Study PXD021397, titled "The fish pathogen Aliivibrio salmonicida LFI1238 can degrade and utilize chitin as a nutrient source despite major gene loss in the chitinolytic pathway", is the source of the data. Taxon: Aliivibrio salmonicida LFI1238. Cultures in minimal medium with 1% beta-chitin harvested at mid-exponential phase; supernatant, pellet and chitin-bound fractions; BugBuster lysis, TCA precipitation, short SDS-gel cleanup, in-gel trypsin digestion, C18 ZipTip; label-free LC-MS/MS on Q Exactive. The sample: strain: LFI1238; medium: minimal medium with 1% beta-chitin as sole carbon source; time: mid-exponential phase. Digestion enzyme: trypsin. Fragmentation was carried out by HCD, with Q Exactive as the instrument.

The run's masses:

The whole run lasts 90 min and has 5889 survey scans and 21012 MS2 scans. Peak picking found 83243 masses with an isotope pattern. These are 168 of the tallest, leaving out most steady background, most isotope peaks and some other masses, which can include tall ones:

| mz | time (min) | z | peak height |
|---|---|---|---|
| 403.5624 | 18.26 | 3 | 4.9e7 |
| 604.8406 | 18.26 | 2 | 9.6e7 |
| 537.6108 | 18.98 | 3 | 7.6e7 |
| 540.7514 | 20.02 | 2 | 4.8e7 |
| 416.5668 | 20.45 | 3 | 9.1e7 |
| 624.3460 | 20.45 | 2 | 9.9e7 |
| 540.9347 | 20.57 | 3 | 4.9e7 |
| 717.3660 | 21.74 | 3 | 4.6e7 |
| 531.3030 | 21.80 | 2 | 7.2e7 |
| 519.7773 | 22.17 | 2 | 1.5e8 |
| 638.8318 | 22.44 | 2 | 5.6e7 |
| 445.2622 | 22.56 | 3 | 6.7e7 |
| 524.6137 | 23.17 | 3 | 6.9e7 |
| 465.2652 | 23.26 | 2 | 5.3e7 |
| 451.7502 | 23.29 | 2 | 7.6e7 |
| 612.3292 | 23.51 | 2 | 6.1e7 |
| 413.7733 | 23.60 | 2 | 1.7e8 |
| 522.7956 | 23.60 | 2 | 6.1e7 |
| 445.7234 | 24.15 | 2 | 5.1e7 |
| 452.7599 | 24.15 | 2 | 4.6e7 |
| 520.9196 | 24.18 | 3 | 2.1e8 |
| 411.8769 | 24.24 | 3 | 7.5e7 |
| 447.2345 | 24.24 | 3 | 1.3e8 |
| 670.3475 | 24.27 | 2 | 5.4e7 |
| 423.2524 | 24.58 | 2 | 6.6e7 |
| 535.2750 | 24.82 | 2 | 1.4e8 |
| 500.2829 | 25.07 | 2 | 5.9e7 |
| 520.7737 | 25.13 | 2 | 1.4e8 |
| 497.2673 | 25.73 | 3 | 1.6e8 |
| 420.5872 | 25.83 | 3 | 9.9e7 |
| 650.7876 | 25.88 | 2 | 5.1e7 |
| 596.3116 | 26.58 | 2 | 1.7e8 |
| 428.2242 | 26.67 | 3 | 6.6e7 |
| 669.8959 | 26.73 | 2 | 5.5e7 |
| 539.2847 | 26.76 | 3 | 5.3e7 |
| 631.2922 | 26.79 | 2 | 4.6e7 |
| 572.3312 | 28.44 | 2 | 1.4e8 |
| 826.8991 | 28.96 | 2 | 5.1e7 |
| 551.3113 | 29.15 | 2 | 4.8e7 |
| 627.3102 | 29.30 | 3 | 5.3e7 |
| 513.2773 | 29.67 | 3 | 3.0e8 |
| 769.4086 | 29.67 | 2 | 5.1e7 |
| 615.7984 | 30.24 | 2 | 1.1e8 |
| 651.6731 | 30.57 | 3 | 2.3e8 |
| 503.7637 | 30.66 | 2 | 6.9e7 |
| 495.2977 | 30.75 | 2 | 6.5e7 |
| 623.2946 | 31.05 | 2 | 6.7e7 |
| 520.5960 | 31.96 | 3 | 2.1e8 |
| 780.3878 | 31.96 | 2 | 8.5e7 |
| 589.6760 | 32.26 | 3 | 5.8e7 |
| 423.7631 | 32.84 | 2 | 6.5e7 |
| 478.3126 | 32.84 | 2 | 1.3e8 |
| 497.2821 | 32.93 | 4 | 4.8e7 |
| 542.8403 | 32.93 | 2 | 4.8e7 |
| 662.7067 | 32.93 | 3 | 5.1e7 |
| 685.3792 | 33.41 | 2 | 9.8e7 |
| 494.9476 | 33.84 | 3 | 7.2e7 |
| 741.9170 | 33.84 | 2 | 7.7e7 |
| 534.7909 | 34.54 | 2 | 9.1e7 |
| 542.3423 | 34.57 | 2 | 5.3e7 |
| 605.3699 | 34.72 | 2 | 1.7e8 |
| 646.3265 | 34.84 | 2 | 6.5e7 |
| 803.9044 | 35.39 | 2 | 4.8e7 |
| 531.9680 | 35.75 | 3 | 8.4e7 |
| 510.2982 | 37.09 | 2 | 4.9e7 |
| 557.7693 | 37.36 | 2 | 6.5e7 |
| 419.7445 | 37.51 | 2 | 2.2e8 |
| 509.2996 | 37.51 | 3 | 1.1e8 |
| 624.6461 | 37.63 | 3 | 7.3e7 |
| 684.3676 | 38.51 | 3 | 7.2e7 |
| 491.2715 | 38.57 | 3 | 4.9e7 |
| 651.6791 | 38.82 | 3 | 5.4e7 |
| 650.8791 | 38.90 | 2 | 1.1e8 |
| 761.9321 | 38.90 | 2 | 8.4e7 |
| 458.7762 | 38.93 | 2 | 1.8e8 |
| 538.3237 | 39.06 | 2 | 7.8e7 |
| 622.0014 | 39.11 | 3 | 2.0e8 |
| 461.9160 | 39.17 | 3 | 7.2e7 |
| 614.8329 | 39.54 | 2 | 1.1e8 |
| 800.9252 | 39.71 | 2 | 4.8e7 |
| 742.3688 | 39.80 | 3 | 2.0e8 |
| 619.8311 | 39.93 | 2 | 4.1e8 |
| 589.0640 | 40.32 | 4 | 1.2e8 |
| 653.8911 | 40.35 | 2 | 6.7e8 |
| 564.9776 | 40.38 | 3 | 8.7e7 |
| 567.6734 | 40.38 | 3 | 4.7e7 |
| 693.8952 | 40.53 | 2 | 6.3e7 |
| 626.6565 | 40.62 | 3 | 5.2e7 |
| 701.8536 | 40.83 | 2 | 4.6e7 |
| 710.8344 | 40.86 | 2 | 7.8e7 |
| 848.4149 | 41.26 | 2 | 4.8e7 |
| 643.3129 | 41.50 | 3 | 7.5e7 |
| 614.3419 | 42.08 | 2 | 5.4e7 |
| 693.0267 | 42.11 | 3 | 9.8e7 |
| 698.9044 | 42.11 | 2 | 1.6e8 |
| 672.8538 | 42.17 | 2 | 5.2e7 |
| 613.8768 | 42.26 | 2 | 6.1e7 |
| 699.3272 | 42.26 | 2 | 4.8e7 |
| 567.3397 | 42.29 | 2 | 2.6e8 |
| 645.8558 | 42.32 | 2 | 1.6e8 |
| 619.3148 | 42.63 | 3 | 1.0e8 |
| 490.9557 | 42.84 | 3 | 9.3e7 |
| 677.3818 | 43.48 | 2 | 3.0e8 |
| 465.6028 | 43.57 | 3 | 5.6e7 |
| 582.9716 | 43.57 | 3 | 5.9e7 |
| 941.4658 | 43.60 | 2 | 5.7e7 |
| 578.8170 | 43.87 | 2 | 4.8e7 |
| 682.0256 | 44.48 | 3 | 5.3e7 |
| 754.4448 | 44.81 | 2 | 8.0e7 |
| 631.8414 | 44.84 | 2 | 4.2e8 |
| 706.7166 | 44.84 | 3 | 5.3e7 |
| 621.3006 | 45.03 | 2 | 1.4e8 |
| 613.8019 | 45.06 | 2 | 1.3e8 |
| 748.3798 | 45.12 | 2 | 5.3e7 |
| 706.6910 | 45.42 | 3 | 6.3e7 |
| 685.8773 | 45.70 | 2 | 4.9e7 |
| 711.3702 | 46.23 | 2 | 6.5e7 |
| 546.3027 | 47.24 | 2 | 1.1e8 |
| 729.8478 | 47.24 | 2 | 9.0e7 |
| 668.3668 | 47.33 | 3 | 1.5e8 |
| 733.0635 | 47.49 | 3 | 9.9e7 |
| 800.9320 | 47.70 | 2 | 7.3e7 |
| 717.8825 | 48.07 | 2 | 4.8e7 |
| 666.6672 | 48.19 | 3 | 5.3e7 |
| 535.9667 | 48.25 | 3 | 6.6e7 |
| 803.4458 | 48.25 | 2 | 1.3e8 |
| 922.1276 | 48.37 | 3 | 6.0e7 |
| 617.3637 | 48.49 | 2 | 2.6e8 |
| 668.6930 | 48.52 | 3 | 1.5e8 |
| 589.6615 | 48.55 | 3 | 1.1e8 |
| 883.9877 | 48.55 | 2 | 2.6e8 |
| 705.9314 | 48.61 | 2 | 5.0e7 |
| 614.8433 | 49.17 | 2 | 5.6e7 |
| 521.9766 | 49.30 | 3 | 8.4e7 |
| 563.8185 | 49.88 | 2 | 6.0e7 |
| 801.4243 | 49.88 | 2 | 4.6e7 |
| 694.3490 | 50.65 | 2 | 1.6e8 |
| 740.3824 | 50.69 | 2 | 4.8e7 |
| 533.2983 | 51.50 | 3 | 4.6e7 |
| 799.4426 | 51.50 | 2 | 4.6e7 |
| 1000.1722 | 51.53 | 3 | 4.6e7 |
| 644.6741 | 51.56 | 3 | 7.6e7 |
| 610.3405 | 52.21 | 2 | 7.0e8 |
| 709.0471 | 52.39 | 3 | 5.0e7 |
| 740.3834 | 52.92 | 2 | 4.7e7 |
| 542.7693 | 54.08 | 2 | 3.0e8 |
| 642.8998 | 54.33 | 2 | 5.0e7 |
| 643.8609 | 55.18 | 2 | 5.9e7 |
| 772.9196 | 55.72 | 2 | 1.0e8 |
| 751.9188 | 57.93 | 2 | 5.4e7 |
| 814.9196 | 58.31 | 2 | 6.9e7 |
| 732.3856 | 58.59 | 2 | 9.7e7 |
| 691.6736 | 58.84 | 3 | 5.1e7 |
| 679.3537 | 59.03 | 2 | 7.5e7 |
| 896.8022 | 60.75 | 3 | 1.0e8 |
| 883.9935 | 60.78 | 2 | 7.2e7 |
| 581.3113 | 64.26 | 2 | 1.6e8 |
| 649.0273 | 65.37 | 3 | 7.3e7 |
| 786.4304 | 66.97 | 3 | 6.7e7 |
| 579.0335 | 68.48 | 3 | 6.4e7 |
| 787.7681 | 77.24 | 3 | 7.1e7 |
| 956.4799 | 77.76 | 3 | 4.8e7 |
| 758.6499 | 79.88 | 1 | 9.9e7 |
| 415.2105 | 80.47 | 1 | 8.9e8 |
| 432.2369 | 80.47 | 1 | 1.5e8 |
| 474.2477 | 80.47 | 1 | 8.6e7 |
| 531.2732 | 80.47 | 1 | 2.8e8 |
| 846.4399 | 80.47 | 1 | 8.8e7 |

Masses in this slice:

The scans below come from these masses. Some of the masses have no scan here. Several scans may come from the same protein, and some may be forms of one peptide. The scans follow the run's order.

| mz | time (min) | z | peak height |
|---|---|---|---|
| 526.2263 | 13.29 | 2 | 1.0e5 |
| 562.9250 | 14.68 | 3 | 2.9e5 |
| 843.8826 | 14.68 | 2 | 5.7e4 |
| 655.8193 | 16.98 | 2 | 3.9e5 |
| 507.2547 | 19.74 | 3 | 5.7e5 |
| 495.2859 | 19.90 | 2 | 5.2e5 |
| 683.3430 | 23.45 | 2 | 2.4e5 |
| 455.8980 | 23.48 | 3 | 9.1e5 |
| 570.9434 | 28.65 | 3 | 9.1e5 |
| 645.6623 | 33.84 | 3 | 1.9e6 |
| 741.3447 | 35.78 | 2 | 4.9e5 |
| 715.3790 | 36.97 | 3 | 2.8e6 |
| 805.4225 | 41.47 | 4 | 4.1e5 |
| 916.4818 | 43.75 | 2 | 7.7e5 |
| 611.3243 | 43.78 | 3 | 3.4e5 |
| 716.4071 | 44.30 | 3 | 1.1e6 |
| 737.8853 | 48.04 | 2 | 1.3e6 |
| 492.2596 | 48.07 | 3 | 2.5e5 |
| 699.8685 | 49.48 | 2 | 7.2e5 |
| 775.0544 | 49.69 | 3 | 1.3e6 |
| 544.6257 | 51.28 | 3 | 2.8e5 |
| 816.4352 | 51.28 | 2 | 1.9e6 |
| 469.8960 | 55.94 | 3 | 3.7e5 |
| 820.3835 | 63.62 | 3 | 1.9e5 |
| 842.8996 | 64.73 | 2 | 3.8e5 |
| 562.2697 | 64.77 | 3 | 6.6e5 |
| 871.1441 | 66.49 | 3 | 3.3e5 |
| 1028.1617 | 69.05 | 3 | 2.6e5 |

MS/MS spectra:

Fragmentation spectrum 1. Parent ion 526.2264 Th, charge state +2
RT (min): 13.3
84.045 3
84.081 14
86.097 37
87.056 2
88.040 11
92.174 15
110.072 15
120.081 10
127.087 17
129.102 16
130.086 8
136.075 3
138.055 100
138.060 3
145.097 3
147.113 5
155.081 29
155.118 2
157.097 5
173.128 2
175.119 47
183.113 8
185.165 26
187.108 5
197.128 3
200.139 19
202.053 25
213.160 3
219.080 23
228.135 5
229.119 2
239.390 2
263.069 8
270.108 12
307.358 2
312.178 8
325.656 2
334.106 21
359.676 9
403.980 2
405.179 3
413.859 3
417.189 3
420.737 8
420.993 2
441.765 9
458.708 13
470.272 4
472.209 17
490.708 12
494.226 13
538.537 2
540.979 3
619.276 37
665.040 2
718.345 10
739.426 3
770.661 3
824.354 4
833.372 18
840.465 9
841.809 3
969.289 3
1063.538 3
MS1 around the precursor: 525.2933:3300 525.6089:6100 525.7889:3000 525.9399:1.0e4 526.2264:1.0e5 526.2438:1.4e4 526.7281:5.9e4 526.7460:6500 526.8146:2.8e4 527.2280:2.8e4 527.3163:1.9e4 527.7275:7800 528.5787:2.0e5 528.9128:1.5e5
Top candidate: AM[+15.9949]DVFC[+57.0215]HR (near certain)
From: Acetate kinase (ackA, B6EI59)
Fragment ions: 175.119 = y1 | 312.178 = y2 | 472.209 = y3 | 619.276 = y4 | 718.345 = y5 | 359.676 = y5++ | 833.372 = y6 | 417.189 = y6++ | 490.708 = y7++ | 219.080 = b2 | 334.106 = b3 | 458.708 = y7-CH4SO++ | 155.081 = b2-CH4SO | 270.108 = b3-CH4SO | 494.226 = prec-CH4SO++ | 88.040 = immonium D | 110.072 = immonium H | 120.081 = immonium F

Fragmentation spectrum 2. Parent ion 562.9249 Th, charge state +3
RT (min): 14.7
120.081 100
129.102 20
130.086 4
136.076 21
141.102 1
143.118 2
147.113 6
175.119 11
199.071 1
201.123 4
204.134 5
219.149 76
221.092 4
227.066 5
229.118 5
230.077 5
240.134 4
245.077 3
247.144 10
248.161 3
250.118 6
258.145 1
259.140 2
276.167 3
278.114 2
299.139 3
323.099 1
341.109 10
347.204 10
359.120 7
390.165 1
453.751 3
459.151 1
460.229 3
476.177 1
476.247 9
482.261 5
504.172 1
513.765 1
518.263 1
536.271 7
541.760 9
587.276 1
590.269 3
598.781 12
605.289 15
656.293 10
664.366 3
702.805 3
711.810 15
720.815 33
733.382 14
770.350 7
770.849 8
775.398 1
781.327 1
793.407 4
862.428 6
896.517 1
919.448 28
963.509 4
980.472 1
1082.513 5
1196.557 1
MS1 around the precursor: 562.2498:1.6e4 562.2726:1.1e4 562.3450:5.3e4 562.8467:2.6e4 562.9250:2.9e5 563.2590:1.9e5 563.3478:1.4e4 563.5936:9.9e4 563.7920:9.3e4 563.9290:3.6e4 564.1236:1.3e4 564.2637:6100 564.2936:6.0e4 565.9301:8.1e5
Top candidate: FVEDNYGEKEEATR (near certain)
From: Acetate kinase (ackA, B6EI59)
Fragment ions: 175.119 = y1 | 276.167 = y2 | 347.204 = y3 | 476.247 = y4 | 605.289 = y5 | 733.382 = y6 | 862.428 = y7 | 919.448 = y8 | 460.229 = y8++ | 1082.513 = y9 | 541.760 = y9++ | 1196.557 = y10 | 598.781 = y10++ | 656.293 = y11++ | 720.815 = y12++ | 770.350 = y13++ | 247.144 = b2 | 259.140 = y2-NH3 | 587.276 = y5-H2O | 590.269 = y10-NH3++ | 711.810 = y12-H2O++ | 219.149 = a2 | 201.123 = int VE-CO | 227.066 = int ED-H2O | 229.118 = int VE | 230.077 = int DN | 240.134 = int EK-H2O | 245.077 = int ED | 250.118 = int NY-CO | 258.145 = int EK | 278.114 = int NY | 341.109 = int EDN-H2O | 359.120 = int EDN | 120.081 = immonium F | 136.076 = immonium Y | 770.849 = y13++ 13C
Apparently also in the isolation window: YGIEKPYEK, charge 2, m/z 563.79; its peaks: 147.113 = y1 | 221.092 = b2 | 536.271 = y4 | 664.366 = y5 | 793.407 = y6 | 963.509 = y8 | 980.472 = b8

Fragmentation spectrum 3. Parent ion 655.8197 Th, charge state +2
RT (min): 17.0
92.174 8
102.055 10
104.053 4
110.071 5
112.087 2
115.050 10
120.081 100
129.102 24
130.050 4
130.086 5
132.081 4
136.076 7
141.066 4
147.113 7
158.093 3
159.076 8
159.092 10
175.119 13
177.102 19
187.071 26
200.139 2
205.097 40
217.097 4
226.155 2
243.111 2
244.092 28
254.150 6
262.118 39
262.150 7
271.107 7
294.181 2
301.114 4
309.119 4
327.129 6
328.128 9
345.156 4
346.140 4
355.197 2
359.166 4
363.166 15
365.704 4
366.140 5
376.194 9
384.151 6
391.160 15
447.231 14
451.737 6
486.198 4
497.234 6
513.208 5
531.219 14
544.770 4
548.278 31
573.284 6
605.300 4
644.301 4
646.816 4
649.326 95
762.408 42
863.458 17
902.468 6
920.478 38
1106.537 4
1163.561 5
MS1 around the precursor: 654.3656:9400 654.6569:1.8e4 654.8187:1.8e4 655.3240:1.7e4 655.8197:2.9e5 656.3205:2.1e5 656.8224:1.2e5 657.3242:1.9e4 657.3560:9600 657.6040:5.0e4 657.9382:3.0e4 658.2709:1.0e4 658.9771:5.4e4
Top candidate: FGGEGTITTANSR (near certain)
From: Acetate kinase (ackA, B6EI59)
Fragment ions: 175.119 = y1 | 262.150 = y2 | 376.194 = y3 | 447.231 = y4 | 548.278 = y5 | 649.326 = y6 | 762.408 = y7 | 863.458 = y8 | 920.478 = y9 | 1106.537 = y11 | 1163.561 = y12 | 205.097 = b2 | 262.118 = b3 | 391.160 = b4 | 158.093 = y1-NH3 | 359.166 = y3-NH3 | 902.468 = y9-H2O | 451.737 = y9-H2O++ | 544.770 = y11-H2O++ | 573.284 = y12-H2O++ | 531.219 = b6-H2O | 644.301 = b7-H2O | 177.102 = a2 | 363.166 = a4 | 646.816 = prec-H2O++ | 115.050 = int GG | 141.066 = int GT-H2O | 159.076 = int GT | 187.071 = int GE | 244.092 = int GGE | 301.114 = int GGEG | 102.055 = immonium E | 112.087 = immonium R-NH3 | 120.081 = immonium F

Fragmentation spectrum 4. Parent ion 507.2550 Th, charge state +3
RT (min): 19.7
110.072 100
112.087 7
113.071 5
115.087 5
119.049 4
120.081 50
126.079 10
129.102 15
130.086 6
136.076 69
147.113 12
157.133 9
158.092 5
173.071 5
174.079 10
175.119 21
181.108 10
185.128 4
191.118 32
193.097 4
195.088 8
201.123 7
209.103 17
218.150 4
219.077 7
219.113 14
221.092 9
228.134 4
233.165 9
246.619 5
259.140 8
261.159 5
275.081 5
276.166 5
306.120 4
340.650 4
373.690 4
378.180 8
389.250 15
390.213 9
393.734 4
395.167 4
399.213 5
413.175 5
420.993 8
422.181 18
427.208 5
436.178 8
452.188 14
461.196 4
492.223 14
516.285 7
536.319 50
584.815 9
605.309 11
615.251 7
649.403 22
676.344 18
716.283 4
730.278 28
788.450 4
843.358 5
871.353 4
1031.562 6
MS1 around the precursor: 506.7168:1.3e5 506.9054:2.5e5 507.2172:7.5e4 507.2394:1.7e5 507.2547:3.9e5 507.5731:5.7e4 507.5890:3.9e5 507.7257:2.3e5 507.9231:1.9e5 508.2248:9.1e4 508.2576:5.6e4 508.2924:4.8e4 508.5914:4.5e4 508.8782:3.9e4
Top candidate: YGMHGTSHLFITR (near certain)
From: Acetate kinase (ackA, B6EI59)
Fragment ions: 175.119 = y1 | 276.166 = y2 | 389.250 = y3 | 536.319 = y4 | 649.403 = y5 | 393.734 = y6++ | 1031.562 = y9 | 516.285 = y9++ | 584.815 = y10++ | 390.213 = y10+++ | 221.092 = b2 | 871.353 = b8 | 436.178 = b8++ | 158.092 = y1-NH3 | 259.140 = y2-NH3 | 716.283 = b7-H2O | 193.097 = a2 | 843.358 = a8 | 195.088 = int HG | 233.165 = int LF-CO | 261.159 = int LF | 110.072 = immonium H | 112.087 = immonium R-NH3 | 120.081 = immonium F | 136.076 = immonium Y

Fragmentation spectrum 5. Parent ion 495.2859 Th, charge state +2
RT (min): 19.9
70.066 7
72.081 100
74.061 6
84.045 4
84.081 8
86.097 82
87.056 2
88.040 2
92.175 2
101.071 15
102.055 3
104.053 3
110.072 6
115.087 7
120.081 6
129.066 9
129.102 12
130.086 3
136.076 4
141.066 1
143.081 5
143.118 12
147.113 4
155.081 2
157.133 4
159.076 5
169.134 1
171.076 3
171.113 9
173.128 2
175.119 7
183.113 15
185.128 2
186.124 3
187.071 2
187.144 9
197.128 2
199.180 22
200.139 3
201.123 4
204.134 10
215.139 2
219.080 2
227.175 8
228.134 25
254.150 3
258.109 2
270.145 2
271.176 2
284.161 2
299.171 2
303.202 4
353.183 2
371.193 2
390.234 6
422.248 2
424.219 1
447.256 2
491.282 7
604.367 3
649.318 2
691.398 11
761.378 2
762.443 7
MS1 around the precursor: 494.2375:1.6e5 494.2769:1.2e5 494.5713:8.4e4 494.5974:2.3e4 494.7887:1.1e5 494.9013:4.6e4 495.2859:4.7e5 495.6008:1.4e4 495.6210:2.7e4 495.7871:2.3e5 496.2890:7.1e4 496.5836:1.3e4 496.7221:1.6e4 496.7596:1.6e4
Top candidate: GAVASLTSVGK (near certain)
From: Formate acetyltransferase (pflB, B6EH58)
Fragment ions: 147.113 = y1 | 204.134 = y2 | 303.202 = y3 | 390.234 = y4 | 491.282 = y5 | 604.367 = y6 | 691.398 = y7 | 129.066 = b2 | 228.134 = b3 | 299.171 = b4 | 129.102 = y1-H2O | 130.086 = y1-NH3 | 186.124 = y2-H2O | 422.248 = y9-H2O++ | 101.071 = a2 | 200.139 = a3 | 271.176 = a4 | 141.066 = int AS-H2O | 143.118 = int AV-CO | 159.076 = int AS | 171.113 = int AV | 173.128 = int SL-CO | 183.113 = int SL-H2O | 187.144 = int LT-CO | 197.128 = int LT-H2O | 201.123 = int SL | 215.139 = int LT | 72.081 = immonium V | 74.061 = immonium T | 84.081 = immonium K-NH3 | 86.097 = immonium L/I

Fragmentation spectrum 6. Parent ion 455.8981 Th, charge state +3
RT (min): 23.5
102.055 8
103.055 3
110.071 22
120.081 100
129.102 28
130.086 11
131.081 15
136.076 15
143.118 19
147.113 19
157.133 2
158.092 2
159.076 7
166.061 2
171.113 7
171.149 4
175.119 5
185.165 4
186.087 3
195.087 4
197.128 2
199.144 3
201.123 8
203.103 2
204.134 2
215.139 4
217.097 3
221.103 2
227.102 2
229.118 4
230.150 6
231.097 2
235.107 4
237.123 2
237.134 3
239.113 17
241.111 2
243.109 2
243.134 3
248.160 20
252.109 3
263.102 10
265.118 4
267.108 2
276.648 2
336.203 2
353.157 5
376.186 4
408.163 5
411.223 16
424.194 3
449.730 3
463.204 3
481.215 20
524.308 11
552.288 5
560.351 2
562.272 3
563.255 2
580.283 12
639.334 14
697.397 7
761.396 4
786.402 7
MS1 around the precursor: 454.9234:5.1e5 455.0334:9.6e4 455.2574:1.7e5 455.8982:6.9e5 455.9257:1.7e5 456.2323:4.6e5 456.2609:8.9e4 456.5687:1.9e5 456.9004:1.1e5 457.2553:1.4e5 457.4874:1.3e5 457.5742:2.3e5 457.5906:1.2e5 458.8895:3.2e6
Top candidate: THNAGVFDIYTK (near certain)
From: Formate acetyltransferase (pflB, B6EH58)
Fragment ions: 147.113 = y1 | 248.160 = y2 | 411.223 = y3 | 524.308 = y4 | 639.334 = y5 | 786.402 = y6 | 239.113 = b2 | 353.157 = b3 | 424.194 = b4 | 481.215 = b5 | 241.111 = b5++ | 580.283 = b6 | 129.102 = y1-H2O | 130.086 = y1-NH3 | 230.150 = y2-H2O | 221.103 = b2-H2O | 463.204 = b5-H2O | 562.272 = b6-H2O | 563.255 = b6-NH3 | 552.288 = a6 | 158.092 = int NA-CO | 186.087 = int NA | 201.123 = int DI-CO | 229.118 = int DI | 235.107 = int FD-CO | 237.123 = int YT-CO | 243.109 = int NAG | 252.109 = int HN | 263.102 = int FD | 265.118 = int YT | 376.186 = int FDI | 110.071 = immonium H | 120.081 = immonium F | 136.076 = immonium Y

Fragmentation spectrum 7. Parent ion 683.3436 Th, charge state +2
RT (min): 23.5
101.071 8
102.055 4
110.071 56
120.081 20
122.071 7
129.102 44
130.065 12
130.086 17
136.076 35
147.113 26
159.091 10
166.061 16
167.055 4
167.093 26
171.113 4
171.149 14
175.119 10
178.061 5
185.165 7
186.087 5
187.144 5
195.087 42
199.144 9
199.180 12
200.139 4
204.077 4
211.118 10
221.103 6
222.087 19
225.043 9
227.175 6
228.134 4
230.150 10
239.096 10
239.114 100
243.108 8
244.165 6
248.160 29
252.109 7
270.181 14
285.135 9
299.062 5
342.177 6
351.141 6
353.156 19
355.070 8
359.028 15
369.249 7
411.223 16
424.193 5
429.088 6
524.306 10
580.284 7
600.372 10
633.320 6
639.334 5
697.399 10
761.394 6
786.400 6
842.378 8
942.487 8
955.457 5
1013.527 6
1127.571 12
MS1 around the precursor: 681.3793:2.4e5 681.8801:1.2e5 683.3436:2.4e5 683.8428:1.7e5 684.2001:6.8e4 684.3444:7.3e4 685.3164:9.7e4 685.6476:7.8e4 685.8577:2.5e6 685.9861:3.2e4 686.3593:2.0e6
Same neutral mass as scan 6, in a different charge state and at about the same time. Shared peaks include that scan's b4, b6, y1, y2, y3, y4, y5 and y6.
Top candidate: THNAGVFDIYTK (near certain)
From: Formate acetyltransferase (pflB, B6EH58)
Fragment ions: 147.113 = y1 | 248.160 = y2 | 411.223 = y3 | 524.306 = y4 | 639.334 = y5 | 786.400 = y6 | 942.487 = y8 | 1013.527 = y9 | 1127.571 = y10 | 239.114 = b2 | 353.156 = b3 | 424.193 = b4 | 580.284 = b6 | 842.378 = b8 | 955.457 = b9 | 129.102 = y1-H2O | 130.086 = y1-NH3 | 230.150 = y2-H2O | 221.103 = b2-H2O | 211.118 = a2 | 186.087 = int NA | 228.134 = int AGV | 243.108 = int NAG | 252.109 = int HN | 342.177 = int NAGV | 110.071 = immonium H | 120.081 = immonium F | 136.076 = immonium Y

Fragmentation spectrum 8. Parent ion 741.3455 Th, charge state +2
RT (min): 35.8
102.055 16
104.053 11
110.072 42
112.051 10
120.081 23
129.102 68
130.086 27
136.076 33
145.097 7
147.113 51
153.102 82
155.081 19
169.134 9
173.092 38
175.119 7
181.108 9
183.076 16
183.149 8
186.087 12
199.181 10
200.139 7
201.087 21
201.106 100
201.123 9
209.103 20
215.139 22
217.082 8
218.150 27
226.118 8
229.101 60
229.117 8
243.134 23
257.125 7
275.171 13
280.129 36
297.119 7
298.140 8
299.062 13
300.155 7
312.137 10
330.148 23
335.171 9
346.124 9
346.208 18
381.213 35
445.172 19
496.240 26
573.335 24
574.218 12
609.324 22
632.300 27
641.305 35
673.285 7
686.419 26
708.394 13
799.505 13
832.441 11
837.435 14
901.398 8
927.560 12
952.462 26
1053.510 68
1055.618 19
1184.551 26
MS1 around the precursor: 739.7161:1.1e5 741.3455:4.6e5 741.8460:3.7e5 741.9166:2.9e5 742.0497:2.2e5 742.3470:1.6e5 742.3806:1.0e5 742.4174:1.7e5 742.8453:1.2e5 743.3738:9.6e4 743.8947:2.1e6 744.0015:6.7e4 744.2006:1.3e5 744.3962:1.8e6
Top candidate: EAPMTDEVLDYAK (near certain)
From: Formate acetyltransferase (pflB, B6EH58)
Fragment ions: 147.113 = y1 | 218.150 = y2 | 381.213 = y3 | 496.240 = y4 | 609.324 = y5 | 708.394 = y6 | 837.435 = y7 | 952.462 = y8 | 1053.510 = y9 | 1184.551 = y10 | 641.305 = y11++ | 201.087 = b2 | 298.140 = b3 | 129.102 = y1-H2O | 130.086 = y1-NH3 | 200.139 = y2-H2O | 201.123 = y2-NH3 | 632.300 = y11-H2O++ | 183.076 = b2-H2O | 280.129 = b3-H2O | 102.055 = a1 | 173.092 = a2 | 201.106 = int PM-CO | 217.082 = int TD | 229.101 = int PM | 229.117 = int EV | 312.137 = int PMT-H2O | 330.148 = int PMT | 346.124 = int TDE | 445.172 = int PMTD | 574.218 = int PMTDE | 673.285 = int PMTDEV | 104.053 = immonium M | 136.076 = immonium Y
Apparently also in the isolation window: LEGQGAQILGAVAGAK, charge 2, m/z 741.92; its peaks: 243.134 = b2 | 275.171 = y3 | 300.155 = b3 | 346.208 = y4 | 573.335 = y7 | 686.419 = y8 | 799.505 = y9 | 927.560 = y10 | 1055.618 = y12

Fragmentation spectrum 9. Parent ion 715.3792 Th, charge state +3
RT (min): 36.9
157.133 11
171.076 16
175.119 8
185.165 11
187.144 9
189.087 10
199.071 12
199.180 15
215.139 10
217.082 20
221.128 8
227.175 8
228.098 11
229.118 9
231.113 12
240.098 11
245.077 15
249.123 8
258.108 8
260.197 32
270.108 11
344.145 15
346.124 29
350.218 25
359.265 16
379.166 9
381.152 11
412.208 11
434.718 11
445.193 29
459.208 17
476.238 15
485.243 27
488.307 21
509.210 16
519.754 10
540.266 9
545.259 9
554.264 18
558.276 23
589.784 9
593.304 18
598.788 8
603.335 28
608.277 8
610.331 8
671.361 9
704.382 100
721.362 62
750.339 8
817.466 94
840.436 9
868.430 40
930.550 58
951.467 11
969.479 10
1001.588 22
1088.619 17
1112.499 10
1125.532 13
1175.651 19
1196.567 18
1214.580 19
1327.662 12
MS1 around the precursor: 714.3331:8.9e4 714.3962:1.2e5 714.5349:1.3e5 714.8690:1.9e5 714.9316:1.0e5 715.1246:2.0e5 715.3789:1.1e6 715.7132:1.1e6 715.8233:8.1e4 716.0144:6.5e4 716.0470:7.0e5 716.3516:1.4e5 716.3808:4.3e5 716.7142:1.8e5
Top candidate: IVHGGEQFTSSALITDEVLK (near certain)
From: Acetate kinase (ackA, B6EI59)
Fragment ions: 260.197 = y2 | 359.265 = y3 | 488.307 = y4 | 603.335 = y5 | 704.382 = y6 | 817.466 = y7 | 930.550 = y8 | 1001.588 = y9 | 1088.619 = y10 | 1175.651 = y11 | 350.218 = b3 | 593.304 = b6 | 721.362 = b7 | 868.430 = b8 | 434.718 = b8++ | 969.479 = b9 | 485.243 = b9++ | 1214.580 = b12 | 1327.662 = b13 | 951.467 = b9-H2O | 476.238 = b9-H2O++ | 519.754 = b10-H2O++ | 1125.532 = b11-H2O | 1196.567 = b12-H2O | 598.788 = b12-H2O++ | 185.165 = a2 | 840.436 = a8 | 171.076 = int TS-H2O | 187.144 = int IT-CO | 189.087 = int TS | 199.071 = int TD-H2O | 199.180 = int LI-CO | 215.139 = int IT | 217.082 = int TD | 221.128 = int FT-CO | 227.175 = int LI | 229.118 = int EV | 231.113 = int FT-H2O | 240.098 = int EQ-H2O | 245.077 = int DE | 249.123 = int FT | 258.108 = int EQ | 344.145 = int DEV | 346.124 = int TDE | 381.152 = int HGGE | 445.193 = int TDEV | 459.208 = int ITDE

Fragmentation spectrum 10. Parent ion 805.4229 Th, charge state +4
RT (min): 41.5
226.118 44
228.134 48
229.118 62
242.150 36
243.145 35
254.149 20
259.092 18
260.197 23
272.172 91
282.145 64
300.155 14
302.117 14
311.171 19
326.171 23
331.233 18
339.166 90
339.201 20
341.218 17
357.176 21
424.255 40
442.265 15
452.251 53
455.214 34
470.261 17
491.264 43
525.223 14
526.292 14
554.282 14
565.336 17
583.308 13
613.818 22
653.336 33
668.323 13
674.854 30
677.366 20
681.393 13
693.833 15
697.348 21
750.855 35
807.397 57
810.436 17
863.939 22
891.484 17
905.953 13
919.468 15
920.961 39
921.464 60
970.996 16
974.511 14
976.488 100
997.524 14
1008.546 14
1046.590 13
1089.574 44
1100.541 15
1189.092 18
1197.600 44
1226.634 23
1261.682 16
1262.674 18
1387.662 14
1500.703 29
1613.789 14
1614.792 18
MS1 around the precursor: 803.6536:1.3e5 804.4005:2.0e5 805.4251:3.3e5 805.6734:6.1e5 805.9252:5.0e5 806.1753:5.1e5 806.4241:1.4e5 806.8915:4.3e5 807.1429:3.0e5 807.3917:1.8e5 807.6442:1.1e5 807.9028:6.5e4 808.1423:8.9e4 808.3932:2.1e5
Top candidate: EVAGLLNKPVEEVNIINC[+57.0215]HLGNGASVC[+57.0215]AIK (near certain)
From: Acetate kinase (ackA, B6EI59)
Fragment ions: 260.197 = y2 | 331.233 = y3 | 491.264 = y4 | 677.366 = y6 | 919.468 = y9 | 976.488 = y10 | 1089.574 = y11 | 1226.634 = y12 | 613.818 = y12++ | 693.833 = y13++ | 1500.703 = y14 | 750.855 = y14++ | 1613.789 = y15 | 807.397 = y15++ | 863.939 = y16++ | 920.961 = y17++ | 1197.600 = y22++ | 997.524 = y28+++ | 229.118 = b2 | 300.155 = b3 | 357.176 = b4 | 470.261 = b5 | 1189.092 = y22-NH3++ | 282.145 = b3-H2O | 339.166 = b4-H2O | 452.251 = b5-H2O | 565.336 = b6-H2O | 1261.682 = b12-H2O | 442.265 = a5 | 228.134 = int LN | 242.150 = int AGL | 243.145 = int NK | 259.092 = int EE | 326.171 = int PVE | 341.218 = int LLN | 455.214 = int PVEE | 525.223 = int INC[+57.0215]H | 554.282 = int PVEEV | 668.323 = int PVEEVN | 921.464 = y17++ 13C | 1262.674 = b12-H2O 13C | 1614.792 = y15 13C

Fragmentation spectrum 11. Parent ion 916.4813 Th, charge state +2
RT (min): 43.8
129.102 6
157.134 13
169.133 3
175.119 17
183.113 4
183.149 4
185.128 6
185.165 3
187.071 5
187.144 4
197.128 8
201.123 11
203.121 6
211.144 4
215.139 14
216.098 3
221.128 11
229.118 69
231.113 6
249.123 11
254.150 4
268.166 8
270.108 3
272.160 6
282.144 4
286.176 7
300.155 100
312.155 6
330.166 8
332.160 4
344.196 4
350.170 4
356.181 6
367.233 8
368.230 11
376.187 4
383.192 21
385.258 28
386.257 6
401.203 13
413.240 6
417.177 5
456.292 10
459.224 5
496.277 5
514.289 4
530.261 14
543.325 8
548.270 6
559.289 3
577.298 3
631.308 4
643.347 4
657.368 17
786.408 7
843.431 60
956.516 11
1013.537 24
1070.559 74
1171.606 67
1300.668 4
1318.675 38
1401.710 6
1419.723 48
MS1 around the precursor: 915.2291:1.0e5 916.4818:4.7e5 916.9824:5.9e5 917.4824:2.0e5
Top candidate: LDAITFTGGIGENSAPIR (near certain)
From: Acetate kinase (ackA, B6EI59)
Fragment ions: 175.119 = y1 | 385.258 = y3 | 456.292 = y4 | 543.325 = y5 | 657.368 = y6 | 786.408 = y7 | 843.431 = y8 | 956.516 = y9 | 1013.537 = y10 | 1070.559 = y11 | 1171.606 = y12 | 1318.675 = y13 | 1419.723 = y14 | 229.118 = b2 | 300.155 = b3 | 413.240 = b4 | 514.289 = b5 | 368.230 = y3-NH3 | 577.298 = y12-H2O++ | 1300.668 = y13-H2O | 1401.710 = y14-H2O | 282.144 = b3-H2O | 496.277 = b5-H2O | 643.347 = b6-H2O | 201.123 = a2 | 272.160 = a3 | 157.134 = int AI-CO | 183.149 = int PI-CO | 185.128 = int AI | 187.071 = int DA | 187.144 = int IT-CO | 197.128 = int IT-H2O | 211.144 = int PI | 215.139 = int IT | 216.098 = int TGG | 221.128 = int TF-CO | 231.113 = int TF-H2O | 249.123 = int TF | 268.166 = int AIT-H2O | 286.176 = int AIT | 332.160 = int TFT-H2O | 350.170 = int TFT | 401.203 = int DAIT

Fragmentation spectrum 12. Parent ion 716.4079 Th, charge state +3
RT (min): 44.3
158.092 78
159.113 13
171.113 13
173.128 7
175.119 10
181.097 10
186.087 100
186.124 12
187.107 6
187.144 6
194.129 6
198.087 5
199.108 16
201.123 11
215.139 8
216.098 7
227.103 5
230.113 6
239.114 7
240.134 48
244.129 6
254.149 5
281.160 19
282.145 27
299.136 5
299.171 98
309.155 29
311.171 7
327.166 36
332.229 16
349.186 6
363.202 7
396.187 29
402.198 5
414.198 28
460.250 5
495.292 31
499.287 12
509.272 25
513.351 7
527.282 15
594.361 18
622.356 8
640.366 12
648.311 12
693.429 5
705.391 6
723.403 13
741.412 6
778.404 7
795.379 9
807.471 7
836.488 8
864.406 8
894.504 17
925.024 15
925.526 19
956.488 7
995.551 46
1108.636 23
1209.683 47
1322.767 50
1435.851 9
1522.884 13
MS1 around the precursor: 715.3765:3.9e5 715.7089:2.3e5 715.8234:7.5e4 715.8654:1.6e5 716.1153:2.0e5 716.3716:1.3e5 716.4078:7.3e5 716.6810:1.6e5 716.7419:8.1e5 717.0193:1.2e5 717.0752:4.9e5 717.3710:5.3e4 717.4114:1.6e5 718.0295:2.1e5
Top candidate: NAIPTQSILTITSNVVYGKK (near certain)
From: Formate acetyltransferase (pflB, B6EH58)
Fragment ions: 332.229 = y3 | 495.292 = y4 | 594.361 = y5 | 693.429 = y6 | 807.471 = y7 | 894.504 = y8 | 995.551 = y9 | 1108.636 = y10 | 1209.683 = y11 | 1322.767 = y12 | 1435.851 = y13 | 1522.884 = y14 | 925.024 = y17++ | 186.087 = b2 | 299.171 = b3 | 281.160 = b3-H2O | 282.145 = b3-NH3 | 158.092 = a2 | 171.113 = int PT-CO | 173.128 = int SI-CO | 181.097 = int PT-H2O | 186.124 = int GK | 187.144 = int LT-CO | 198.087 = int QS-H2O | 199.108 = int PT | 201.123 = int SI | 215.139 = int LT | 216.098 = int QS | 230.113 = int TQ | 309.155 = int PTQ-H2O | 327.166 = int PTQ | 349.186 = int YGK | 402.198 = int TSNV | 414.198 = int PTQS | 527.282 = int PTQSI | 640.366 = int PTQSIL | 925.526 = y17++ 13C
Apparently also in the isolation window: SVGIDPEKYSGFAFGMGVER, charge 3, m/z 716.01; its peaks: 175.119 = y1 | 187.107 = b2 | 244.129 = b3 | 460.250 = y4 | 648.311 = y6 | 795.379 = y7

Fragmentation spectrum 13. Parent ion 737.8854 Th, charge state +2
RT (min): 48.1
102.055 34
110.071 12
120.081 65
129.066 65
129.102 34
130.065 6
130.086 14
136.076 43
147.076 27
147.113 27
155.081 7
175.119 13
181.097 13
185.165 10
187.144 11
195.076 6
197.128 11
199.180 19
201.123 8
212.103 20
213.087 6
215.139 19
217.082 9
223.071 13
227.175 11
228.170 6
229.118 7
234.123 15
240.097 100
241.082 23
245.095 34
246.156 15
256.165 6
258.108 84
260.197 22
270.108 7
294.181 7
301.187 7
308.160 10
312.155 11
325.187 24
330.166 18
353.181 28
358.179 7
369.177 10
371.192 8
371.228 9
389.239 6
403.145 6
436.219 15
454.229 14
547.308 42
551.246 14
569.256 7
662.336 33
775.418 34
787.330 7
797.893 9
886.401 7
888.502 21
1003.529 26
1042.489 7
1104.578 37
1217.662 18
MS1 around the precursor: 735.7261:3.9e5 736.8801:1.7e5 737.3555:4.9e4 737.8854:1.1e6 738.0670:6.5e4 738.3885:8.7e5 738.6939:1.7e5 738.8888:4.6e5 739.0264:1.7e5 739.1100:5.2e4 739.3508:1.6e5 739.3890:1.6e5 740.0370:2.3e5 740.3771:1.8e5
Top candidate: EQITDLLDGTELK (near certain)
From: Lipoprotein (VSAL_I1341, B6EKE2)
Fragment ions: 147.113 = y1 | 260.197 = y2 | 389.239 = y3 | 547.308 = y5 | 662.336 = y6 | 775.418 = y7 | 888.502 = y8 | 1003.529 = y9 | 1104.578 = y10 | 1217.662 = y11 | 258.108 = b2 | 371.192 = b3 | 129.102 = y1-H2O | 130.086 = y1-NH3 | 371.228 = y3-H2O | 240.097 = b2-H2O | 241.082 = b2-NH3 | 353.181 = b3-H2O | 454.229 = b4-H2O | 569.256 = b5-H2O | 102.055 = a1 | 187.144 = int IT-CO | 197.128 = int IT-H2O | 199.180 = int LL-CO | 201.123 = int DL-CO | 215.139 = int IT | 217.082 = int TD | 227.175 = int LL | 229.118 = int DL | 312.155 = int ITD-H2O | 330.166 = int ITD | 403.145 = int DGTE

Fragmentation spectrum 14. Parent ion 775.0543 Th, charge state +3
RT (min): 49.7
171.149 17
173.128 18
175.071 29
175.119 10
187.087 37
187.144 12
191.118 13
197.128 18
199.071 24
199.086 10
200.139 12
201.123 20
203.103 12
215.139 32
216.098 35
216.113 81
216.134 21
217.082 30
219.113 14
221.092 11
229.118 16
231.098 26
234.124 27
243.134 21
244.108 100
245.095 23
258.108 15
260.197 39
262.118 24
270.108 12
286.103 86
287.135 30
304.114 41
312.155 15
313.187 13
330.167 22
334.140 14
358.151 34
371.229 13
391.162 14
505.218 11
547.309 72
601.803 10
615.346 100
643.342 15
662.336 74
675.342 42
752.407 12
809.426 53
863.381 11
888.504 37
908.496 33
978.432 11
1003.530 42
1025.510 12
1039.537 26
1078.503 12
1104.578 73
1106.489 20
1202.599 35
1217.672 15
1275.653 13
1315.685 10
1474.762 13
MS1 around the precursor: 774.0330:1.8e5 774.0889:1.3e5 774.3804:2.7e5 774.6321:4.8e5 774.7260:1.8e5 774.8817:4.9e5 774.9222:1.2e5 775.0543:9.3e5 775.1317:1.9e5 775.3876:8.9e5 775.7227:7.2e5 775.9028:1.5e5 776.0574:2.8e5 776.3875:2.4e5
Relative to scan 13, the neutral mass is about 848.38 Da heavier. Recurring here: that scan's y2, y5, y6, y8, y9, y10 and y11. Moved by the same mass: scan 13's b2 to 1106.489 (b9 here).
Top candidate: GWNFESKEQITDLLDGTELK (near certain)
From: Lipoprotein (VSAL_I1341, B6EKE2)
Fragment ions: 260.197 = y2 | 547.309 = y5 | 662.336 = y6 | 888.504 = y8 | 1003.530 = y9 | 1104.578 = y10 | 1217.672 = y11 | 1474.762 = y13 | 244.108 = b2 | 358.151 = b3 | 505.218 = b4 | 978.432 = b8 | 1106.489 = b9 | 371.229 = y3-H2O | 216.113 = a2 | 312.155 = int ITD-H2O | 330.167 = int ITD | 391.162 = int NFE
Apparently also in the isolation window: SSELSQALC[+57.0215]DNKIDAFIYMVGHPNGSIK, charge 4, m/z 774.38; its peaks: 175.071 = b2 | 304.114 = b3 | 615.346 = y6 | 752.407 = y7 | 809.426 = y8 | 908.496 = y9 | 1039.537 = y10 | 1202.599 = y11 | 1315.685 = y12

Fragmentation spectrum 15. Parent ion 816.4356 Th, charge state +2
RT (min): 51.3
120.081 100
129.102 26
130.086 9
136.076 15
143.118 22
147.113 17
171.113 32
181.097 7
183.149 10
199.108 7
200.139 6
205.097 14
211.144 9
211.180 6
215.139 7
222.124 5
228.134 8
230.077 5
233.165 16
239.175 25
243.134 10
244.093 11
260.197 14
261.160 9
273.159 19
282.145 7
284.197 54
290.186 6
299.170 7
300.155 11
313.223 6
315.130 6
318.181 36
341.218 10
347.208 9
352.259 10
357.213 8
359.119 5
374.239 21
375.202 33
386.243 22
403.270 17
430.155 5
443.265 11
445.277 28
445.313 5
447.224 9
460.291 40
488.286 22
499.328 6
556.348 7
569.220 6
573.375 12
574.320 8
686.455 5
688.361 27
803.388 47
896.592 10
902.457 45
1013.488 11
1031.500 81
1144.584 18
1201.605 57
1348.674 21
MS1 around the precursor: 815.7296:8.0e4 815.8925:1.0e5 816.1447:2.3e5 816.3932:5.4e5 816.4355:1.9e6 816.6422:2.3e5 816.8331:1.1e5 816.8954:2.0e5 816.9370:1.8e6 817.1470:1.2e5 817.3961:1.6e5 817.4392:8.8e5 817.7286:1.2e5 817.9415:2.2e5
Top candidate: LGIFGIEVDNEANLK (near certain)
From: Acetate kinase (ackA, B6EI59)
Fragment ions: 147.113 = y1 | 260.197 = y2 | 374.239 = y3 | 445.277 = y4 | 574.320 = y5 | 688.361 = y6 | 803.388 = y7 | 902.457 = y8 | 1031.500 = y9 | 1144.584 = y10 | 1201.605 = y11 | 1348.674 = y12 | 171.113 = b2 | 284.197 = b3 | 488.286 = b5 | 129.102 = y1-H2O | 130.086 = y1-NH3 | 357.213 = y3-NH3 | 1013.488 = y9-H2O | 143.118 = a2 | 460.291 = a5 | 200.139 = int NL-CO | 205.097 = int FG | 215.139 = int IE-CO | 228.134 = int NL | 230.077 = int DN | 233.165 = int IF-CO | 243.134 = int IE | 244.093 = int NE | 261.160 = int IF | 299.170 = int ANL | 315.130 = int NEA | 318.181 = int GIF | 359.119 = int DNE | 375.202 = int GIFG | 430.155 = int DNEA | 447.224 = int FGIE | 120.081 = immonium F
Apparently also in the isolation window: TPTVNEFFSFYC[+57.0215]PHC[+57.0215]NSFEPLIQGLKK, charge 4, m/z 815.89; its peaks: 199.108 = b2 | 300.155 = b3 | 445.313 = y4 | 573.375 = y5 | 686.455 = y6 | 896.592 = y8

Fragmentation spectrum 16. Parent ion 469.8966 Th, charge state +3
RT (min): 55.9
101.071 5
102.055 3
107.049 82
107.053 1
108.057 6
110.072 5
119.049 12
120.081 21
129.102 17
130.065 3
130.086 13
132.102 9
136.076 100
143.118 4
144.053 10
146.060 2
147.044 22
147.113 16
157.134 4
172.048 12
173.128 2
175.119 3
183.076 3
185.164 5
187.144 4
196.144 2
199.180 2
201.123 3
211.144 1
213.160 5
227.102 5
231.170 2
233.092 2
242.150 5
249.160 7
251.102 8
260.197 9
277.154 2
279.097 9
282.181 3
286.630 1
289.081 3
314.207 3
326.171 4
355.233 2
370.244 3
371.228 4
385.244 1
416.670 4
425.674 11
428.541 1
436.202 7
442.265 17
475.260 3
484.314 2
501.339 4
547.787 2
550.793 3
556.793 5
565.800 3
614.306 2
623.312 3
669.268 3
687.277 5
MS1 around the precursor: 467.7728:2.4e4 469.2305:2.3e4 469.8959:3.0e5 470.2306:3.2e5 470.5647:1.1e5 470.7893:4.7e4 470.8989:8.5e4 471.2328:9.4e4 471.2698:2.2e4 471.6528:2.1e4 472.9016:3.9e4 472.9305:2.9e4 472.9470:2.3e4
Top candidate: unassigned

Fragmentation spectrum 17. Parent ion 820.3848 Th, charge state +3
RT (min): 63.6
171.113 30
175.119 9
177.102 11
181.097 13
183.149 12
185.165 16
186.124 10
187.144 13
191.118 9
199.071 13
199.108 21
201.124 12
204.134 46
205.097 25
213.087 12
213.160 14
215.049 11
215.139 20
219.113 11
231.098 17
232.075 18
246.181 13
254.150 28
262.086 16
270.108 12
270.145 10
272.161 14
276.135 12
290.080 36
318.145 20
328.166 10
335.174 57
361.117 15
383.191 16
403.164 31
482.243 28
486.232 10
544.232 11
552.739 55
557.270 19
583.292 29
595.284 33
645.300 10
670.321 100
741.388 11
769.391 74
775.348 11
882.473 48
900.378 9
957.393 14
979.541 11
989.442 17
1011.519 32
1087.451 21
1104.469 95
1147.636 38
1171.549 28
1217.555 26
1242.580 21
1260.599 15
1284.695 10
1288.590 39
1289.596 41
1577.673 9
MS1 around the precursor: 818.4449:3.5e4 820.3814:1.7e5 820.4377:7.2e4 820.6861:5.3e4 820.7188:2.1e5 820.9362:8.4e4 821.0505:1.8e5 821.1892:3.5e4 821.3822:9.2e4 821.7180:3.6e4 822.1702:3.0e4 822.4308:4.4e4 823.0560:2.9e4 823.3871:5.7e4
Top candidate: FGNNDARVDDIAC[+57.0215]ELVSTFMGK (near certain)
From: Formate acetyltransferase (pflB, B6EH58)
Fragment ions: 204.134 = y2 | 335.174 = y3 | 482.243 = y4 | 583.292 = y5 | 670.321 = y6 | 769.391 = y7 | 882.473 = y8 | 1011.519 = y9 | 1171.549 = y10 | 1242.580 = y11 | 205.097 = b2 | 775.348 = b7 | 989.442 = b9 | 1104.469 = b10 | 552.739 = b10++ | 1217.555 = b11 | 1288.590 = b12 | 1577.673 = b14 | 186.124 = y2-H2O | 318.145 = y3-NH3 | 1087.451 = b10-NH3 | 177.102 = a2 | 1260.599 = a12 | 185.165 = int LV-CO | 213.160 = int LV | 232.075 = int AC[+57.0215] | 262.086 = int C[+57.0215]E-CO | 290.080 = int C[+57.0215]E | 361.117 = int AC[+57.0215]E | 403.164 = int C[+57.0215]EL | 486.232 = int RVDD | 1289.596 = b12 13C

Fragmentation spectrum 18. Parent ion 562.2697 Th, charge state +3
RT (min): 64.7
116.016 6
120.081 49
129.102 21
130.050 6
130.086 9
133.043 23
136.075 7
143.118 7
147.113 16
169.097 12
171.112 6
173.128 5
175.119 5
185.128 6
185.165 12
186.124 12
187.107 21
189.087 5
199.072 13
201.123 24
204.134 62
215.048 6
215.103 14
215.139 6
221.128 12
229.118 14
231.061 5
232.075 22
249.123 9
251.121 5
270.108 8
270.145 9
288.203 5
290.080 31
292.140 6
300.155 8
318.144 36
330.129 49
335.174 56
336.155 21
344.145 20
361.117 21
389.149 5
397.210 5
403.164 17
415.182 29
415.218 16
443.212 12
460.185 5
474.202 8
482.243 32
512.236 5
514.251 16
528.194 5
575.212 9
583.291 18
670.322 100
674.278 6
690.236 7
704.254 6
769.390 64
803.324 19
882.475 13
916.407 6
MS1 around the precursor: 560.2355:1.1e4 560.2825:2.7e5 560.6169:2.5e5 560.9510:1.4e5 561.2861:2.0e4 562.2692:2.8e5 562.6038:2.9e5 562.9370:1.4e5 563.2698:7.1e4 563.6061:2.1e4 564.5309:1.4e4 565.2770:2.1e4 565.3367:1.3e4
Against scan 17, this peptide measures about 774.35 Da lighter. Recurring here: that scan's y2, y3, y4, y5, y6, y7 and y8. Moved by the same mass: that scan's b9 to 215.103 (b2 here), b10 to 330.129 (b3 here), b11 to 443.212 (b4 here), b12 to 514.251 (b5 here), b14 to 803.324 (b7 here).
Top candidate: VDDIAC[+57.0215]ELVSTFMGK (near certain)
From: Formate acetyltransferase (pflB, B6EH58)
Fragment ions: 147.113 = y1 | 204.134 = y2 | 335.174 = y3 | 482.243 = y4 | 583.291 = y5 | 670.322 = y6 | 769.390 = y7 | 882.475 = y8 | 215.103 = b2 | 330.129 = b3 | 443.212 = b4 | 514.251 = b5 | 674.278 = b6 | 803.324 = b7 | 916.407 = b8 | 129.102 = y1-H2O | 130.086 = y1-NH3 | 186.124 = y2-H2O | 318.144 = y3-NH3 | 187.107 = a2 | 415.218 = a4 | 185.128 = int IA | 189.087 = int ST | 201.123 = int DI-CO | 221.128 = int TF-CO | 229.118 = int DI | 231.061 = int DD | 232.075 = int AC[+57.0215] | 249.123 = int TF | 290.080 = int C[+57.0215]E | 300.155 = int DIA | 336.155 = int STF | 344.145 = int DDI | 361.117 = int AC[+57.0215]E | 403.164 = int C[+57.0215]EL | 415.182 = int DDIA | 460.185 = int DIAC[+57.0215] | 474.202 = int IAC[+57.0215]E | 120.081 = immonium F | 133.043 = immonium C(cam)

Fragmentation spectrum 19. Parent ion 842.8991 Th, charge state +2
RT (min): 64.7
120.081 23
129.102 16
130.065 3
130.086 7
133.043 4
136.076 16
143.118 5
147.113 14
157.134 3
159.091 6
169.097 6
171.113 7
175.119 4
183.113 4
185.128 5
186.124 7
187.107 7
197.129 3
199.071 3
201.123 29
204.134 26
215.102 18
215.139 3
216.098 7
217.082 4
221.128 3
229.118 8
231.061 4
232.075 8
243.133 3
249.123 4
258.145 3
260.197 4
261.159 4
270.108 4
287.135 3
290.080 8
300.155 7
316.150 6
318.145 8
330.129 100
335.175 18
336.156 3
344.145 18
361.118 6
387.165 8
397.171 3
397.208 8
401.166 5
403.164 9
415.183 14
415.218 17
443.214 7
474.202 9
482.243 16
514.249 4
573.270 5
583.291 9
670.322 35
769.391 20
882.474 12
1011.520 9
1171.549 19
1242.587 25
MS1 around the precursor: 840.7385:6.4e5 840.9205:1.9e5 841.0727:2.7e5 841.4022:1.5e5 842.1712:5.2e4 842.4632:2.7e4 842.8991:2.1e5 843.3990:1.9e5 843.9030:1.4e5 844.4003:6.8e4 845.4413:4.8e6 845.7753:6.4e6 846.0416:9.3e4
Same neutral mass as scan 18, at another charge and at about the same time. The peaks in common include scan 18's y1, y2, y3, y4, y5, y6, y7 and y8.
Top candidate: VDDIAC[+57.0215]ELVSTFMGK (near certain)
From: Formate acetyltransferase (pflB, B6EH58)
Fragment ions: 147.113 = y1 | 204.134 = y2 | 335.175 = y3 | 482.243 = y4 | 583.291 = y5 | 670.322 = y6 | 769.391 = y7 | 882.474 = y8 | 1011.520 = y9 | 1171.549 = y10 | 1242.587 = y11 | 215.102 = b2 | 330.129 = b3 | 443.214 = b4 | 514.249 = b5 | 129.102 = y1-H2O | 130.086 = y1-NH3 | 186.124 = y2-H2O | 318.145 = y3-NH3 | 187.107 = a2 | 415.218 = a4 | 157.134 = int IA-CO | 185.128 = int IA | 201.123 = int DI-CO | 215.139 = int EL-CO | 221.128 = int TF-CO | 229.118 = int DI | 231.061 = int DD | 232.075 = int AC[+57.0215] | 243.133 = int EL | 249.123 = int TF | 290.080 = int C[+57.0215]E | 300.155 = int DIA | 336.156 = int STF | 344.145 = int DDI | 361.118 = int AC[+57.0215]E | 403.164 = int C[+57.0215]EL | 415.183 = int DDIA | 474.202 = int IAC[+57.0215]E | 120.081 = immonium F | 133.043 = immonium C(cam)

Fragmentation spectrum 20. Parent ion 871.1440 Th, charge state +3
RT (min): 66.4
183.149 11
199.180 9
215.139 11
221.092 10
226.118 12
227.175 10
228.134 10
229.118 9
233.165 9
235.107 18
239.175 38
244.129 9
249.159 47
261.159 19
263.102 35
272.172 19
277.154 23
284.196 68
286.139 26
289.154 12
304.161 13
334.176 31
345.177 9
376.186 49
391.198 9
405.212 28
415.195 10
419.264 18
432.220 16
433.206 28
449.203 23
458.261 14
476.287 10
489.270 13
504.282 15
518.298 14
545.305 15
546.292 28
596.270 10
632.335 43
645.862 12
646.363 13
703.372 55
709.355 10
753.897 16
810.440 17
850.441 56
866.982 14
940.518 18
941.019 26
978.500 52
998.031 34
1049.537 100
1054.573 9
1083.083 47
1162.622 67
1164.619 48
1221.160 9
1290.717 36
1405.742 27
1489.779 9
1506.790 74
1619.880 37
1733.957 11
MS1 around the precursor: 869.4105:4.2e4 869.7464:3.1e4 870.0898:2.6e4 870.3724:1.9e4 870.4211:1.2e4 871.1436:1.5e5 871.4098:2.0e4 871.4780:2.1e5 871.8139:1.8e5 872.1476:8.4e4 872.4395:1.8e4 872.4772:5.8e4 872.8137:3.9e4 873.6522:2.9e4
Top candidate: VALYGIDFLITDKLAQFASLQER (near certain)
From: Formate acetyltransferase (pflB, B6EH58)
Fragment ions: 304.161 = y2 | 432.220 = y3 | 545.305 = y4 | 632.335 = y5 | 703.372 = y6 | 850.441 = y7 | 978.500 = y8 | 1049.537 = y9 | 1162.622 = y10 | 1290.717 = y11 | 645.862 = y11++ | 1405.742 = y12 | 1506.790 = y13 | 753.897 = y13++ | 1619.880 = y14 | 810.440 = y14++ | 866.982 = y15++ | 940.518 = y16++ | 998.031 = y17++ | 1054.573 = y18++ | 1083.083 = y19++ | 1164.619 = y20++ | 1221.160 = y21++ | 284.196 = b3 | 504.282 = b5 | 415.195 = y3-NH3 | 476.287 = a5 | 199.180 = int LI-CO | 215.139 = int IT | 221.092 = int YG | 227.175 = int LI | 229.118 = int ID | 233.165 = int FL-CO | 235.107 = int DF-CO | 244.129 = int DK | 249.159 = int LY-CO | 261.159 = int FL | 263.102 = int DF | 277.154 = int LY | 286.139 = int GID | 334.176 = int LYG | 345.177 = int TDK | 376.186 = int IDF | 405.212 = int ALYG | 433.206 = int GIDF | 449.203 = int YGID | 458.261 = int ITDK | 489.270 = int IDFL | 646.363 = y11++ 13C | 941.019 = y16++ 13C

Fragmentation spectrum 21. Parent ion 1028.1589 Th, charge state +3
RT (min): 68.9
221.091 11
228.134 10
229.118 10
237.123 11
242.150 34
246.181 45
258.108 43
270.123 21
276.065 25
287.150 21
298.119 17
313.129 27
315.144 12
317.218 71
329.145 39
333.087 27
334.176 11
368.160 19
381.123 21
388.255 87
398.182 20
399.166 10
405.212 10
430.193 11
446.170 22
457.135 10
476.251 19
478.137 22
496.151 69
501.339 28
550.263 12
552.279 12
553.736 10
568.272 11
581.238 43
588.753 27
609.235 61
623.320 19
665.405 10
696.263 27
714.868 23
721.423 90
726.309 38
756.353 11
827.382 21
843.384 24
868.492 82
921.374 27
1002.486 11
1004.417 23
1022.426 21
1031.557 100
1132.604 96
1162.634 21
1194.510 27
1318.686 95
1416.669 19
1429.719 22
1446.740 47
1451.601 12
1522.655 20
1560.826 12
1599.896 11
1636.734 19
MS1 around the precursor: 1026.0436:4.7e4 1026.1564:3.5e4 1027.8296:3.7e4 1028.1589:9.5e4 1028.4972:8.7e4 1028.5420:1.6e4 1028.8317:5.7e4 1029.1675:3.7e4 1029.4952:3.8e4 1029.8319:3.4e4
Top candidate: YGC[+57.0215]DISGPATTAQEAIQWTYFGYLAAVK at M+1 (near certain)
From: Formate acetyltransferase (pflB, B6EH58)
Fragment ions: 246.181 = y2 | 317.218 = y3 | 388.255 = y4 | 501.339 = y5 | 721.423 = y7 | 868.492 = y8 | 1031.557 = y9 | 1132.604 = y10 | 1318.686 = y11 | 1446.740 = y12 | 221.091 = b2 | 381.123 = b3 | 496.151 = b4 | 609.235 = b5 | 696.263 = b6 | 921.374 = b9 | 1022.426 = b10 | 1194.510 = b12 | 1451.601 = b14 | 1522.655 = b15 | 1429.719 = y12-NH3 | 714.868 = y12-H2O++ | 478.137 = b4-H2O | 1004.417 = b10-H2O | 581.238 = a5 | 229.118 = int DI | 242.150 = int IQ | 258.108 = int QE | 276.065 = int C[+57.0215]D | 287.150 = int QW-CO | 315.144 = int QW | 329.145 = int AQE | 333.087 = int GC[+57.0215]D | 334.176 = int GYL | 368.160 = int YFG | 405.212 = int GYLA | 430.193 = int TAQE | 446.170 = int GC[+57.0215]DI

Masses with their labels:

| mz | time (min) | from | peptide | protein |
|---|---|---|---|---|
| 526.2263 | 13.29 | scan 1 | AM[+15.9949]DVFC[+57.0215]HR | ackA |
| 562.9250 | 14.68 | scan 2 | FVEDNYGEKEEATR | ackA |
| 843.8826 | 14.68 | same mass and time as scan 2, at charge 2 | FVEDNYGEKEEATR | ackA |
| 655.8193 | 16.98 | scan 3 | FGGEGTITTANSR | ackA |
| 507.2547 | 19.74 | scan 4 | YGMHGTSHLFITR | ackA |
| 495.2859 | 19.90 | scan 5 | GAVASLTSVGK | pflB |
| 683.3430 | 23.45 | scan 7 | THNAGVFDIYTK | pflB |
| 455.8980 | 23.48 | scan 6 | THNAGVFDIYTK | pflB |
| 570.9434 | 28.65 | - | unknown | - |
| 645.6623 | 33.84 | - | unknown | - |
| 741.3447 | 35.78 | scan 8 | EAPMTDEVLDYAK | pflB |
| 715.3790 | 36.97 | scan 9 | IVHGGEQFTSSALITDEVLK | ackA |
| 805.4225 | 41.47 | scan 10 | EVAGLLNKPVEEVNIINC[+57.0215]HLGNGASVC[+57.0215]AIK | ackA |
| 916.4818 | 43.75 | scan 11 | LDAITFTGGIGENSAPIR | ackA |
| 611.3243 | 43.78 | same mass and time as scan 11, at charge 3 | LDAITFTGGIGENSAPIR | ackA |
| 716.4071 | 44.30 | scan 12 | NAIPTQSILTITSNVVYGKK | pflB |
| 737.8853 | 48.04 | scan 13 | EQITDLLDGTELK | Lipoprotein (B6EKE2) |
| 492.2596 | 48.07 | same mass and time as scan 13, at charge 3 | EQITDLLDGTELK | Lipoprotein (B6EKE2) |
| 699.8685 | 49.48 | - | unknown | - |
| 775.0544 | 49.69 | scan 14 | GWNFESKEQITDLLDGTELK | Lipoprotein (B6EKE2) |
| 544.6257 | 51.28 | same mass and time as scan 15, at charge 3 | LGIFGIEVDNEANLK | ackA |
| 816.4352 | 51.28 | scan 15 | LGIFGIEVDNEANLK | ackA |
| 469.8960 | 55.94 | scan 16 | unknown | - |
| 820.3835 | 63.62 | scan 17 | FGNNDARVDDIAC[+57.0215]ELVSTFMGK | pflB |
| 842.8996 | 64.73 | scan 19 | VDDIAC[+57.0215]ELVSTFMGK | pflB |
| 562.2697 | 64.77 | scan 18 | VDDIAC[+57.0215]ELVSTFMGK | pflB |
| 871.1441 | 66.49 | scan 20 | VALYGIDFLITDKLAQFASLQER | pflB |
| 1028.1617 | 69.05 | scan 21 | YGC[+57.0215]DISGPATTAQEAIQWTYFGYLAAVK at M+1 | pflB |

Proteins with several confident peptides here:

- Scans 1, 2, 3, 4, 9, 10, 11 and 15: 8 peptides of Acetate kinase (ackA, B6EI59). These scans cover residues 90-109, 175-217, 284-305, 321-338, 345-359 and 362-374 of its 398 residues.
- Scans 5, 6, 7, 8, 12, 17, 18, 19, 20 and 21: 8 peptides of Formate acetyltransferase (pflB, B6EH58). These scans cover residues 142-153, 183-205, 239-266, 461-473, 565-586, 595-614 and 642-652 of its 758 residues.
- Scans 13 and 14: 2 peptides of Lipoprotein (VSAL_I1341, B6EKE2). These scans cover residues 41-60 of its 119 residues.